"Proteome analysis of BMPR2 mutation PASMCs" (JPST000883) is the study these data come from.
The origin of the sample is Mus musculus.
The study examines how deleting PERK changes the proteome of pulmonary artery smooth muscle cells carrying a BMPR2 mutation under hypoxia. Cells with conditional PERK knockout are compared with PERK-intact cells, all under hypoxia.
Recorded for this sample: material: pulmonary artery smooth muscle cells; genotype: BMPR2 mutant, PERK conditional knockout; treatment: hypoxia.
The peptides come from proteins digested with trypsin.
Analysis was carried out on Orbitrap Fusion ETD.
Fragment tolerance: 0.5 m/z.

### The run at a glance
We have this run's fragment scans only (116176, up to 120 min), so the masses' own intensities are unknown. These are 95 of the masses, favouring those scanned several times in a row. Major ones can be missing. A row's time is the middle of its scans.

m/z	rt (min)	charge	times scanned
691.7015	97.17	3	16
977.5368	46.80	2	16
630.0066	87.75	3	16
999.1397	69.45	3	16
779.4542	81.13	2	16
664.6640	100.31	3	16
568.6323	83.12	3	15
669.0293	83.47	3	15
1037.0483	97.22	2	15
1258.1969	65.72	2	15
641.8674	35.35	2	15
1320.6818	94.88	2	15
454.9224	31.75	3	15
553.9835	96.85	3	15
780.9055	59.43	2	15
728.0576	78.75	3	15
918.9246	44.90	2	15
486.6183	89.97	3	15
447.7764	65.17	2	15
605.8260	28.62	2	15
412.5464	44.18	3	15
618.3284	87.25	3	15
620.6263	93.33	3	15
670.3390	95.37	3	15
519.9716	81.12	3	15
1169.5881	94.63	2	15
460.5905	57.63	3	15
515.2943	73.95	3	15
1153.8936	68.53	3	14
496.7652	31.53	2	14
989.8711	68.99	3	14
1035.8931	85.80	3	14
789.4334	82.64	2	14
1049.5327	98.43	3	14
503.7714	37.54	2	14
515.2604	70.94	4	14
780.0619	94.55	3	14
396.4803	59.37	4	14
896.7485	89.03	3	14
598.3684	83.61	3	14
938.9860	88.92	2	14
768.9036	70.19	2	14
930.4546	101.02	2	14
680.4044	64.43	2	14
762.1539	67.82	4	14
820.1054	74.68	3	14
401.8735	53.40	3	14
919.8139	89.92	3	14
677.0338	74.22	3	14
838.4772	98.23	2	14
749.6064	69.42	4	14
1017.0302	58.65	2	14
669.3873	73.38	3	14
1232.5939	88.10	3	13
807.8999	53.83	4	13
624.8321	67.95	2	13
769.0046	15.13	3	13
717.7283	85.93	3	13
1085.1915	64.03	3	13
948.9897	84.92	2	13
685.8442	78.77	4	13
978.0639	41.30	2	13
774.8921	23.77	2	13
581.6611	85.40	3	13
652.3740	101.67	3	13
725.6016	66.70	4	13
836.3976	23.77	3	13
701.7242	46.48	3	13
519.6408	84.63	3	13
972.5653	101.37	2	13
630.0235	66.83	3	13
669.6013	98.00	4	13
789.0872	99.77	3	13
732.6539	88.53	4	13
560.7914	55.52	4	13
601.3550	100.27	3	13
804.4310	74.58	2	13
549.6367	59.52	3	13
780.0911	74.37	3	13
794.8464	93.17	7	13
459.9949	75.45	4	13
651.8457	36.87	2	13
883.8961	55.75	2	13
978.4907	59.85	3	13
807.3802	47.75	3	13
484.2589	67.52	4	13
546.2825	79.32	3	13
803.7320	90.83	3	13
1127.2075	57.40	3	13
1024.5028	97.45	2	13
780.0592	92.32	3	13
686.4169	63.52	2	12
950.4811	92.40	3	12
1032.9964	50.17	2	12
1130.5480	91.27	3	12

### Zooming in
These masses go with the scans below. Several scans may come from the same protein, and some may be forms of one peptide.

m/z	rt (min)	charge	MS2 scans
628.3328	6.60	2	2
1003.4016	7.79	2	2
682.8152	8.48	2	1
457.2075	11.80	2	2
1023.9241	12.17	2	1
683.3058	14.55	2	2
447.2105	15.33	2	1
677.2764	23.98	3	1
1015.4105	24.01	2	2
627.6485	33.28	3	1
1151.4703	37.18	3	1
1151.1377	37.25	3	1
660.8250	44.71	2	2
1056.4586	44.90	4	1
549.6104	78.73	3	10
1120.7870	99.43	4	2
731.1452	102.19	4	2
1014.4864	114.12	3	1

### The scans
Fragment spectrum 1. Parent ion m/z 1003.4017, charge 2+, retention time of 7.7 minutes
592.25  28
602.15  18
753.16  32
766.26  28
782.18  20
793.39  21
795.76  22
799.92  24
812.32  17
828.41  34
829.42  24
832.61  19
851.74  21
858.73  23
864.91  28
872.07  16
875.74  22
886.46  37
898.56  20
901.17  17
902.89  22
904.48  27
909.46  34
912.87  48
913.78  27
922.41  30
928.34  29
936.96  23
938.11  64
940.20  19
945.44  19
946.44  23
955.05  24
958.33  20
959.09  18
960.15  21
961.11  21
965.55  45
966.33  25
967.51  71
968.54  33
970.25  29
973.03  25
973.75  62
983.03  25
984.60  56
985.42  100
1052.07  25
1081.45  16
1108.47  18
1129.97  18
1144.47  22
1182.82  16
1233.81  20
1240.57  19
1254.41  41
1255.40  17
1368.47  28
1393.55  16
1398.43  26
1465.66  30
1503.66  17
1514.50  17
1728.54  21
First choice: YNSQVC(cam)GGSDRGSC(cam)NC(cam)GK (90%)
Peak labels:
b(5): 592.25
y(7): 782.18
y(16)++: 864.91
y(8): 938.11
y(12): 1254.41
y(12) iso1: 1255.40
b(13): 1368.47
y(16): 1728.54

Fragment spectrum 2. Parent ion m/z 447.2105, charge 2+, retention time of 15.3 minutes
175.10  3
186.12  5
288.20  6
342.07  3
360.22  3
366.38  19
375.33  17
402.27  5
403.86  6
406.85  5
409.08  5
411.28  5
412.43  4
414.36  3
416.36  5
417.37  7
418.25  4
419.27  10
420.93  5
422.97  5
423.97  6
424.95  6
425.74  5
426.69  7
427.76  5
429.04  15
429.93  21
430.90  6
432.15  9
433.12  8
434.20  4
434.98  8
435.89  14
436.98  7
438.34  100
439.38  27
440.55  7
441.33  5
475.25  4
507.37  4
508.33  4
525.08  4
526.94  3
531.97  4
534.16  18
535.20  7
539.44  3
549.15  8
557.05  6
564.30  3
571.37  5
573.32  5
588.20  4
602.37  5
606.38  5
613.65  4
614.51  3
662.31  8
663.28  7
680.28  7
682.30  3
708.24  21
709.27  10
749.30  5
First choice: SGSQDMLR (99%)
Peak labels:
y(1): 175.10
y(2): 288.20
b(4)-H2O: 342.07
b(4): 360.22
y(6)-H2O++: 366.38
y(6)++: 375.33
y(3): 419.27
precursor-H2O++: 438.34
b(5): 475.25
y(4): 534.16
y(4) iso1: 535.20
b(6)-H2O: 588.20
y(5): 662.31
y(6): 749.30

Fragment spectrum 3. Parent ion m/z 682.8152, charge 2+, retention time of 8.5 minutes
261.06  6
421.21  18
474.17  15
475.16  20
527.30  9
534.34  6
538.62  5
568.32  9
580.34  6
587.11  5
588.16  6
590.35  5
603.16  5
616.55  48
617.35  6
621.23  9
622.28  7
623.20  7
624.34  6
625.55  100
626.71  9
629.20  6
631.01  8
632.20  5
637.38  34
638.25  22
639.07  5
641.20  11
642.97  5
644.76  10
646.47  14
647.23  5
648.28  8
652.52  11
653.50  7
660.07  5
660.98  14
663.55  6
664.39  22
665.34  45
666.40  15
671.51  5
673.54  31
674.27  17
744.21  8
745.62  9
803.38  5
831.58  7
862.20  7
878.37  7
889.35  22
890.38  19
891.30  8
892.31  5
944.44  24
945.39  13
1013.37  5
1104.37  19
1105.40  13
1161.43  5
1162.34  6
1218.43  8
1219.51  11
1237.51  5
First choice: DQSREQSLC(cam)GGK (99%)
Peak labels:
y(3): 261.06
y(4): 421.21
y(5): 534.34
a(5): 588.16
y(6)-H2O: 603.16
b(5) or y(11)-H2O++: 616.55
y(6): 621.23
y(11)++: 625.55
precursor-H2O++: 673.54
b(6): 744.21
a(7): 803.38
y(8): 878.37
b(8): 944.44
b(8) iso1: 945.39
b(9): 1104.37
b(9) iso1: 1105.40
b(10): 1161.43
b(11): 1218.43

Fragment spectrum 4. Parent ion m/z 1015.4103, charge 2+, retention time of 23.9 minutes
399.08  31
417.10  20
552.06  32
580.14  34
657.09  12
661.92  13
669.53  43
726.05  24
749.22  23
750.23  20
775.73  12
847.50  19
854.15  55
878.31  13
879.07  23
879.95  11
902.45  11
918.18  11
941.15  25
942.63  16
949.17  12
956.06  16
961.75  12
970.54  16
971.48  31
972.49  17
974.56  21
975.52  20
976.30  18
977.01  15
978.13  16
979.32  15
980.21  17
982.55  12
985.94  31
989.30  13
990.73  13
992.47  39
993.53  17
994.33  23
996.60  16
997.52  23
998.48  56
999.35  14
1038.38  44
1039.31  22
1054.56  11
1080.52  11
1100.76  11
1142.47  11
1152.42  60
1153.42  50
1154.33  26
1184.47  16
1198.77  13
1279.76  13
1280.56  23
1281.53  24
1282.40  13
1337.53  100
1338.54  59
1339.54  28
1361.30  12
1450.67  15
First choice: C(pyrocam)ESGYIGKNC(cam)EC(cam)QTQGR (70%)
Peak labels:
b(4)-H2O: 399.08
b(4): 417.10
b(5): 580.14
y(11)++: 669.53
y(12)++: 726.05
y(6): 749.22
b(7): 750.23
y(7) or b(8): 878.31
b(9): 992.47
b(9) iso1: 993.53
y(8): 1038.38
y(8) iso1: 1039.31
y(9): 1152.42
y(9) iso1: 1153.42
y(10): 1280.56
b(11): 1281.53
b(11) iso1: 1282.40
y(11): 1337.53
y(11) iso1: 1338.54
y(12): 1450.67

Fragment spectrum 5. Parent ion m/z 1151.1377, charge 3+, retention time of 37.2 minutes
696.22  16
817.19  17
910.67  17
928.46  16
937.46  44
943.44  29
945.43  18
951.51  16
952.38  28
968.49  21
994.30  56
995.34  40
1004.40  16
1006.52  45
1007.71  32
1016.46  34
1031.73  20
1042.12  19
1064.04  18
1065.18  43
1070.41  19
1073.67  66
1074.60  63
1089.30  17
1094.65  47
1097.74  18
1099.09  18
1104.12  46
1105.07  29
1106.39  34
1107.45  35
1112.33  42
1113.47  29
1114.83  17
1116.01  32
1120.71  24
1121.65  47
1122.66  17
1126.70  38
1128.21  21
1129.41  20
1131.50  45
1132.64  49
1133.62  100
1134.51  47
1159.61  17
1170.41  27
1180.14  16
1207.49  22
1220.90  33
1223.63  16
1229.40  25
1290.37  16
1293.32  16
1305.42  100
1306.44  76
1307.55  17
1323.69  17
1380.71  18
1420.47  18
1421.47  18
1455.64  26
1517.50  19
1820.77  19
First choice: AATPAETC(cam)RDANEELNC(cam)QDPDVGDMEEEER (90%)
Peak labels:
y(7): 937.46
b(17)-H2O++: 943.44
b(17)++: 952.38
y(16)++: 968.49
y(8): 994.30
y(8) iso1: 995.34
b(18)++: 1016.46
b(19)-H2O++: 1065.18
y(27)+++: 1070.41
b(10) or b(19)++: 1073.67
y(18)++: 1097.74
y(28)+++: 1104.12
b(21)++: 1180.14
b(22)++: 1229.40
y(11): 1305.42
y(11) iso1: 1306.44
y(12): 1420.47
y(12) iso1: 1421.47

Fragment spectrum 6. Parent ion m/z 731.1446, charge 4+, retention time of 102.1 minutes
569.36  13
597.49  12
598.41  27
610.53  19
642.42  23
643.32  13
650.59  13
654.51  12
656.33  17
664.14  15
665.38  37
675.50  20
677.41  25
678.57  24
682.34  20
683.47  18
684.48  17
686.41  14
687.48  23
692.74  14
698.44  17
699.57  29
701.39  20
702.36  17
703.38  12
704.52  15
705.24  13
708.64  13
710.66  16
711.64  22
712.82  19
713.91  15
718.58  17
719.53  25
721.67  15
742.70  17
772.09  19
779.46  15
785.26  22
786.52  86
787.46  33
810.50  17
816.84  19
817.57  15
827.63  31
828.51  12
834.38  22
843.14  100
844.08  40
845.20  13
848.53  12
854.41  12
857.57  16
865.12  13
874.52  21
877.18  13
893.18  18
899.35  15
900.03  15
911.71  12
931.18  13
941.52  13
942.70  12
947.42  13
First choice: LNDILLQLNSLISSVQEHGNSLDAISK (90%)
Peak labels:
b(5): 569.36
b(6)-NH3: 665.38
b(6): 682.34
y(13)++: 699.57
b(13)++: 719.53
y(15)++: 786.52
b(7): 810.50
y(16)++: 843.14

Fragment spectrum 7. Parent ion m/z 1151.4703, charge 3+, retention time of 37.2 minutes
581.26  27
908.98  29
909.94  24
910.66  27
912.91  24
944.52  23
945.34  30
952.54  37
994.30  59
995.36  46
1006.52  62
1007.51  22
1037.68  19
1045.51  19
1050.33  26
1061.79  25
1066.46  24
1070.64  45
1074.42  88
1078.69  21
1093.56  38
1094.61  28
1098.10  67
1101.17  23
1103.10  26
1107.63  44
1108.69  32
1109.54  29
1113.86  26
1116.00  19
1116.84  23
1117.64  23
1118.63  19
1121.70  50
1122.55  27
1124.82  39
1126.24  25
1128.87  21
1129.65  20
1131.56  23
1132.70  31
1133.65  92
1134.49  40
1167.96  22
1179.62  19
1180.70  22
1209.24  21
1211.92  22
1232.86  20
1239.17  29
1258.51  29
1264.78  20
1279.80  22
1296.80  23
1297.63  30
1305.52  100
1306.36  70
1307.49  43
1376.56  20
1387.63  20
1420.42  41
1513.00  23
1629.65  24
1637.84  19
First choice: AATPAETC(cam)RDANEELNC(cam)QDPDVGDMEEEER at M+1 (80%) or AATPAETC(cam)RDANEELN(deam)C(cam)QDPDVGDMEEEER (5%)
The 1 Da shift has two readings: isotope or deamidation.
Peak labels (best match):
b(17)++: 952.54
y(8): 994.30
y(8) iso1: 995.36
b(19)++: 1074.42
y(9): 1093.56
y(9) iso1: 1094.61
b(12): 1258.51
y(11): 1305.52
y(11) iso1: 1306.36
b(13): 1387.63
y(12): 1420.42
b(15): 1629.65

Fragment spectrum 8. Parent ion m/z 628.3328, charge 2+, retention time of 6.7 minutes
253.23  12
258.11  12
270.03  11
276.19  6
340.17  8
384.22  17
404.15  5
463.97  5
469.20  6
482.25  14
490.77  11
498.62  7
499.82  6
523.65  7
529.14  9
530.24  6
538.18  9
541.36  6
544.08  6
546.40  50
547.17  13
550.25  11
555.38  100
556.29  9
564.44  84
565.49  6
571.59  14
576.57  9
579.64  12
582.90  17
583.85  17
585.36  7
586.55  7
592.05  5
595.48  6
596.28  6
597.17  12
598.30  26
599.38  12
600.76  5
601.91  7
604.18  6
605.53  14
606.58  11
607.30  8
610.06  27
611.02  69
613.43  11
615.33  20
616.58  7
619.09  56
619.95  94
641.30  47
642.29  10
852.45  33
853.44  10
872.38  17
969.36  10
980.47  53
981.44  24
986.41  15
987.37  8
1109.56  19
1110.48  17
First choice: LRNPC(cam)PNKEK (99%)
Peak labels:
b(2)-NH3: 253.23
y(2)-H2O: 258.11
b(2): 270.03
y(2): 276.19
b(3): 384.22
y(3): 404.15
b(8)++: 490.77
b(9)++: 555.38
y(5)-NH3: 598.30
y(5)-NH3 iso1: 599.38
y(5): 615.33
precursor-H2O++: 619.09
b(5): 641.30
b(5) iso1: 642.29
b(7): 852.45
b(7) iso1: 853.44
y(7): 872.38
b(8): 980.47
b(8) iso1: 981.44
y(8): 986.41
y(8) iso1: 987.37
b(9): 1109.56

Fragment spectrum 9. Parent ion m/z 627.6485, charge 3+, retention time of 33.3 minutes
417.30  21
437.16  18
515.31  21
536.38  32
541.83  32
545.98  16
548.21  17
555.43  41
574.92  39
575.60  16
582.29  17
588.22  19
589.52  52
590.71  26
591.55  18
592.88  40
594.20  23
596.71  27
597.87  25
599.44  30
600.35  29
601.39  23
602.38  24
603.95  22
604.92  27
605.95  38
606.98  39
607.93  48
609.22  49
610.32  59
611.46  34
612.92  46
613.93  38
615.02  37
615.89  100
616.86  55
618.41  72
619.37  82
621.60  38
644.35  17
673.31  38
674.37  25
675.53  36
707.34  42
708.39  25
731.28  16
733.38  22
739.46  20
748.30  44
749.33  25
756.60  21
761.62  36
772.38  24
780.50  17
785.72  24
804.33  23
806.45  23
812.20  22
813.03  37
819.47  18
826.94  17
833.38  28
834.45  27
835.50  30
First choice: ASVKEQEYLC(cam)HVYVR (99%)
Peak labels:
y(3): 437.16
b(5): 515.31
y(4): 536.38
y(8)++: 555.43
b(10)++: 604.92
y(5) or b(11)++: 673.31
y(11)++: 748.30
b(7): 772.38
y(6): 833.38

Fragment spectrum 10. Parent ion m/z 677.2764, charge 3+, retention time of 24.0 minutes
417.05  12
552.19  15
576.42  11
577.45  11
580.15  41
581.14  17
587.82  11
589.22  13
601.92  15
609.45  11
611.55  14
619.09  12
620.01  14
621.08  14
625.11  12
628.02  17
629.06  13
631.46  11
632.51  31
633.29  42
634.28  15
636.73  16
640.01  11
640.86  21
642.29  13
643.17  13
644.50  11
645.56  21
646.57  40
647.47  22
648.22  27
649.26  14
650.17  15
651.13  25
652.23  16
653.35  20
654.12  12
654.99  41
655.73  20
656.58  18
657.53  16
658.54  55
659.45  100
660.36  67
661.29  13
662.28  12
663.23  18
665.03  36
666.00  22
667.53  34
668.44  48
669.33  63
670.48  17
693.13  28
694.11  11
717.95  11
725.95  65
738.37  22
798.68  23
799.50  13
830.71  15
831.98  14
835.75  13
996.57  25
First choice: unidentified

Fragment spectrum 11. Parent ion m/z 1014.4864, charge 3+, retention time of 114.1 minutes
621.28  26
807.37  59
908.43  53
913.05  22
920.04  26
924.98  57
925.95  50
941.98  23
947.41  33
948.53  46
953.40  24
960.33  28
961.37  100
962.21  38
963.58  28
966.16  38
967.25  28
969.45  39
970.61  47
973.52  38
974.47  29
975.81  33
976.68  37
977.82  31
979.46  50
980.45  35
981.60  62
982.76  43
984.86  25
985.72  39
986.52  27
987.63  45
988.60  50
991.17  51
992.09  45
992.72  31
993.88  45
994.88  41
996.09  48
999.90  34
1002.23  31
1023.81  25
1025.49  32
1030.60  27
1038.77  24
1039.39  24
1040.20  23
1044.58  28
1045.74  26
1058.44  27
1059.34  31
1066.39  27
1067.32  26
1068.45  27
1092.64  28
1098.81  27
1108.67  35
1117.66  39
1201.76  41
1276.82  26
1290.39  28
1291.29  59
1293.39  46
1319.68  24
First choice: EAFQ(deam)EALAAAGDKLVVVDFSATWC(cam)GPC(cam)K (30%) or EAFQEALAAAGDKLVVVDFSATWC(cam)GPC(cam)K at M+1 (10%)
The 1 Da shift has two readings: isotope or deamidation.
Peak labels (best match):
y(5): 621.28
y(6): 807.37
y(7): 908.43
y(8): 979.46
y(8) iso1: 980.45
b(19)++: 988.60
y(9): 1066.39
b(24)++: 1291.29
b(25)++: 1319.68

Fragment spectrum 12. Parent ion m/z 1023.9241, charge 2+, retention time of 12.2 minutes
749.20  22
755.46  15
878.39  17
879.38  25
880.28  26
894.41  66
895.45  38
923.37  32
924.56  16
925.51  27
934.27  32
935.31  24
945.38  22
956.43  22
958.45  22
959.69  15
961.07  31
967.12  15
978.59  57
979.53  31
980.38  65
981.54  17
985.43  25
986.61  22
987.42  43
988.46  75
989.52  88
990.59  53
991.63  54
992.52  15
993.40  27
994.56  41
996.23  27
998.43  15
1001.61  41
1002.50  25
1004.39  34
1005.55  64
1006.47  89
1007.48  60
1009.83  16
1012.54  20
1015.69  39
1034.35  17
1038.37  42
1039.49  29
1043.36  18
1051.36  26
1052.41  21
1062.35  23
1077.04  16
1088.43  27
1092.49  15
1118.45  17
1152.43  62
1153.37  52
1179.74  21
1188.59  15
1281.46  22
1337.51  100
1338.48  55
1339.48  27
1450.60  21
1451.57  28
First choice: C(cam)ESGYIGKNC(cam)EC(cam)QTQGR (90%)
Peak labels:
y(6) or b(7)-H2O: 749.20
y(7): 878.39
y(15)++: 879.38
precursor-NH3++: 1015.69
y(8): 1038.37
y(8) iso1: 1039.49
y(9): 1152.43
y(9) iso1: 1153.37
b(11)-NH3: 1281.46
y(11): 1337.51
y(11) iso1: 1338.48
y(12): 1450.60

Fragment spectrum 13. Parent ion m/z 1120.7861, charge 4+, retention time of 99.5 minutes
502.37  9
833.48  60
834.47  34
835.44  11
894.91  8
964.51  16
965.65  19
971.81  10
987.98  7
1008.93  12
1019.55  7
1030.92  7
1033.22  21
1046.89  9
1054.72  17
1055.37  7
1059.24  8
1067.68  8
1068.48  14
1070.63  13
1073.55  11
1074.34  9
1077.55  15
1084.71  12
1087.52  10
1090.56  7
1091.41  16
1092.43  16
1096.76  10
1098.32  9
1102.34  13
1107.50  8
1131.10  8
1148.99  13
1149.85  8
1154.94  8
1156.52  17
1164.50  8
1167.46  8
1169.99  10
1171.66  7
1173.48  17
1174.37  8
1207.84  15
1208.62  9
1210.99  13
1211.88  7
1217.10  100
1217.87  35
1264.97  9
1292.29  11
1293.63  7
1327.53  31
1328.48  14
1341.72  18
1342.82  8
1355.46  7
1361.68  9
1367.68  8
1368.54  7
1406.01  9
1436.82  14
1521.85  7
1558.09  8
First choice: LLMMGEPAKGWQELAGHLGYQAEAVETMAC(cam)DQMPAYTLLR (90%)
Peak labels:
y(4): 502.37
y(7): 833.48
y(7) iso1: 834.47
y(8): 964.51
y(28)+++: 1046.89
b(21)++: 1156.52
y(11): 1367.68
y(11) iso1: 1368.54
b(26)++: 1406.01
b(28)++: 1521.85

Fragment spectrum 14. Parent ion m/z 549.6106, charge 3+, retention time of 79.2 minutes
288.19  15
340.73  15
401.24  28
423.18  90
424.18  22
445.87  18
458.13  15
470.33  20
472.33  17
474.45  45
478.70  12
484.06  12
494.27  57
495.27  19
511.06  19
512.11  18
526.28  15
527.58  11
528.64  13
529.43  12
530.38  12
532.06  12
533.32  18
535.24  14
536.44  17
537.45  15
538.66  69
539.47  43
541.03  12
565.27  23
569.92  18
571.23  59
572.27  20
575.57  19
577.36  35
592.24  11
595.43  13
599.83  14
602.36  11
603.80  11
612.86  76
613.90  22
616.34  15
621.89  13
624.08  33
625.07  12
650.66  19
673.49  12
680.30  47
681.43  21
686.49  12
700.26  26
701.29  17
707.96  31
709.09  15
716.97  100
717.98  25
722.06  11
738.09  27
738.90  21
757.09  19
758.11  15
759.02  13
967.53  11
First choice: no peptide assigned

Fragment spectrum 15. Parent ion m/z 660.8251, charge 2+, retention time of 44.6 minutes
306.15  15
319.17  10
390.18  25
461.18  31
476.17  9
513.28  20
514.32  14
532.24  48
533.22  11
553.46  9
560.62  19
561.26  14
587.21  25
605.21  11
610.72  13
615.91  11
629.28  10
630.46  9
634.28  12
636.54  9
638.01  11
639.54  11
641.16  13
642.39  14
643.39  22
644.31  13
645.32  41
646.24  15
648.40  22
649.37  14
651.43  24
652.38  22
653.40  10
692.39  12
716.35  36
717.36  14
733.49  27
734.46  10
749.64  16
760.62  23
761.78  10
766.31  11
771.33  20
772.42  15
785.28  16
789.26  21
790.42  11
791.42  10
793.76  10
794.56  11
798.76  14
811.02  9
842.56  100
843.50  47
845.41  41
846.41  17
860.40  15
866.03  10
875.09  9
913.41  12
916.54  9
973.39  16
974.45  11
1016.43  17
First choice: EAFQEALAAAGDK (99%)
Peak labels:
y(3): 319.17
y(4): 390.18
y(5): 461.18
b(4): 476.17
y(6): 532.24
y(6) iso1: 533.22
b(5)-H2O: 587.21
b(5): 605.21
y(7): 645.32
y(7) iso1: 646.24
y(8): 716.35
y(8) iso1: 717.36
b(7)-H2O: 771.33
b(7): 789.26
b(7) iso1: 790.42
y(9): 845.41
y(9) iso1: 846.41
b(8): 860.40
b(9)-H2O: 913.41
y(10): 973.39
y(10) iso1: 974.45

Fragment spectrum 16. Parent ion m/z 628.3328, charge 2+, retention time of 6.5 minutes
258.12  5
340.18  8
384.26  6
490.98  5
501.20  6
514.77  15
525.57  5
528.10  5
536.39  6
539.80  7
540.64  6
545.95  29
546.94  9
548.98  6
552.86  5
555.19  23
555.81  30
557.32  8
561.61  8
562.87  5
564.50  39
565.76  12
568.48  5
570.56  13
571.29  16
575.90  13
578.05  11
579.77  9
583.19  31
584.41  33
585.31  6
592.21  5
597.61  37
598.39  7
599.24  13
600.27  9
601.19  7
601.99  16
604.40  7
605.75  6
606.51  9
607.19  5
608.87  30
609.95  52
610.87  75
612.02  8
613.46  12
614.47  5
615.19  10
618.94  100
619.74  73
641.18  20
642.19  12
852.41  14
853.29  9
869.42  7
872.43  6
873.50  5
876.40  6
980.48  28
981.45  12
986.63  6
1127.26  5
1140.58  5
The same precursor as scan 8 and at about the same time. The peaks in common include that scan's b(3), b(5), b(7), b(8), y(5), y(7) and y(8).
First choice: LRNPC(cam)PNKEK (99%)
Peak labels:
y(2)-H2O: 258.12
b(3): 384.26
y(4)-NH3: 501.20
y(5): 615.19
precursor-H2O++: 618.94
b(5): 641.18
b(7): 852.41
b(7) iso1: 853.29
y(7): 872.43
b(8): 980.48
b(8) iso1: 981.45
y(8): 986.63

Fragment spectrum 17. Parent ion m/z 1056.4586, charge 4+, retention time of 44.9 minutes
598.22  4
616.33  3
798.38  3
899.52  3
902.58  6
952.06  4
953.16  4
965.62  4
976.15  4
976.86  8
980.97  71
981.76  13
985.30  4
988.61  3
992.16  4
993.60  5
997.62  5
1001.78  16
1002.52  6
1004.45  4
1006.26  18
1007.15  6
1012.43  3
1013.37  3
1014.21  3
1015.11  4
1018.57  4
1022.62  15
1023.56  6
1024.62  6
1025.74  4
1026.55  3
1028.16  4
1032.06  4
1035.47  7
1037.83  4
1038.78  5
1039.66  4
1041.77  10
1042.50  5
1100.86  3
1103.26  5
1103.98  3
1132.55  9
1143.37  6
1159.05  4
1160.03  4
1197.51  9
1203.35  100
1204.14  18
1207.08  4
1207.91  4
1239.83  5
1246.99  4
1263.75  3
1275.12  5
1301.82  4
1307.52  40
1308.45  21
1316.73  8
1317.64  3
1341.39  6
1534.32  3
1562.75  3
First choice: not identified

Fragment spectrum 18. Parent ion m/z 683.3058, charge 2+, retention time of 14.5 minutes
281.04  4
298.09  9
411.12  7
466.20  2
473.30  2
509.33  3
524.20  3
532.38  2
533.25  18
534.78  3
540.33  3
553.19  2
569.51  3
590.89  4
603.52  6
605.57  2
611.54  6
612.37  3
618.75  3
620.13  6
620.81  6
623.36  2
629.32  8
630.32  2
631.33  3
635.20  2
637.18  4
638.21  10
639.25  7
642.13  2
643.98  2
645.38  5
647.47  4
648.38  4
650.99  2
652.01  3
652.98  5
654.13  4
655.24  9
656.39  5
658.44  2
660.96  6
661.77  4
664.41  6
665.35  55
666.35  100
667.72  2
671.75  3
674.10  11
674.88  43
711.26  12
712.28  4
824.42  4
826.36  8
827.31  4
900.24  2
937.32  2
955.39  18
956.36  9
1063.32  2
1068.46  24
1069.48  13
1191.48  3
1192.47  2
First choice: C(cam)HLEDNMYKR (99%)
Peak labels:
b(2): 298.09
b(3): 411.12
y(3): 466.20
y(8)++: 534.78
b(4): 540.33
b(5)-H2O: 637.18
b(5)-NH3: 638.21
b(5): 655.24
b(5) iso1: 656.39
precursor-H2O++: 674.10
y(5): 711.26
y(5) iso1: 712.28
y(6): 826.36
y(6) iso1: 827.31
b(7): 900.24
y(7)-H2O: 937.32
y(7): 955.39
y(7) iso1: 956.36
b(8): 1063.32
y(8): 1068.46
y(8) iso1: 1069.48
b(9): 1191.48
b(9) iso1: 1192.47

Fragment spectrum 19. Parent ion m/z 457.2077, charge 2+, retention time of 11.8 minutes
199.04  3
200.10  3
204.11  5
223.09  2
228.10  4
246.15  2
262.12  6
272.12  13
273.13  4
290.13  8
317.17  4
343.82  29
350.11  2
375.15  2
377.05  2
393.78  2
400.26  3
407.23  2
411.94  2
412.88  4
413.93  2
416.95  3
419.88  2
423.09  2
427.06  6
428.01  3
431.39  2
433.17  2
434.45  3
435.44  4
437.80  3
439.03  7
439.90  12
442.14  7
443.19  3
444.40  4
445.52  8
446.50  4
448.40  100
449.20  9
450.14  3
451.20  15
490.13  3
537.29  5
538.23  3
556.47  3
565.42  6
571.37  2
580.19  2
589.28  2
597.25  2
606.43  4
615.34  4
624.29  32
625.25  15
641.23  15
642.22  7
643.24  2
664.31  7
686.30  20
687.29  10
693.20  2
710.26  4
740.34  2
First choice: C(cam)ESGYIGK (98%)
Peak labels:
y(2): 204.11
a(2): 262.12
b(2)-H2O: 272.12
b(2): 290.13
y(3): 317.17
b(3): 377.05
precursor-H2O++: 448.40
y(5): 537.29
b(5): 597.25
y(6): 624.29
y(6) iso1: 625.25
b(6): 710.26

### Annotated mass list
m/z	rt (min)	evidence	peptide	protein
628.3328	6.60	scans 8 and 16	LRNPC(cam)PNKEK	Itgb2
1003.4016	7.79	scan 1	YNSQVC(cam)GGSDRGSC(cam)NC(cam)GK	Itgb2
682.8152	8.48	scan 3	DQSREQSLC(cam)GGK	Itgb2
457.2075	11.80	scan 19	C(cam)ESGYIGK	Itgb2
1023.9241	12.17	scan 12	C(cam)ESGYIGKNC(cam)EC(cam)QTQGR	Itgb2
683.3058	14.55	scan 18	C(cam)HLEDNMYKR	Itgb2
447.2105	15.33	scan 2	SGSQDMLR	Mroh1
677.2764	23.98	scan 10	unassigned	-
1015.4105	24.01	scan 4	C(pyrocam)ESGYIGKNC(cam)EC(cam)QTQGR (uncertain)	Itgb2, if the peptide is right
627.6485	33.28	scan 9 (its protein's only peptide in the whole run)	ASVKEQEYLC(cam)HVYVR	Ykt6 (rests on one peptide)
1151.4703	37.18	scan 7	AATPAETC(cam)RDANEELNC(cam)QDPDVGDMEEEER at M+1 (uncertain)	Lrrfip1
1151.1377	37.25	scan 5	AATPAETC(cam)RDANEELNC(cam)QDPDVGDMEEEER	Lrrfip1
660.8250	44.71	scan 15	EAFQEALAAAGDK	Txn
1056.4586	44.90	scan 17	unassigned	-
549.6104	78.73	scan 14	unassigned	-
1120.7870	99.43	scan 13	LLMMGEPAKGWQELAGHLGYQAEAVETMAC(cam)DQMPAYTLLR	Nradd
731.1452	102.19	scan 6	LNDILLQLNSLISSVQEHGNSLDAISK	Msr1
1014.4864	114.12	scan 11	EAFQ(deam)EALAAAGDKLVVVDFSATWC(cam)GPC(cam)K (only a guess)	Txn, if the peptide is right

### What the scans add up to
- Scans 1, 3, 8, 12, 16, 18 and 19: 6 peptides of Integrin beta-2 (Itgb2, P11835). These scans cover residues 188-197, 287-296, 452-463, 473-489 and 545-562 of its 771 residues. Scan 4 may belong here too.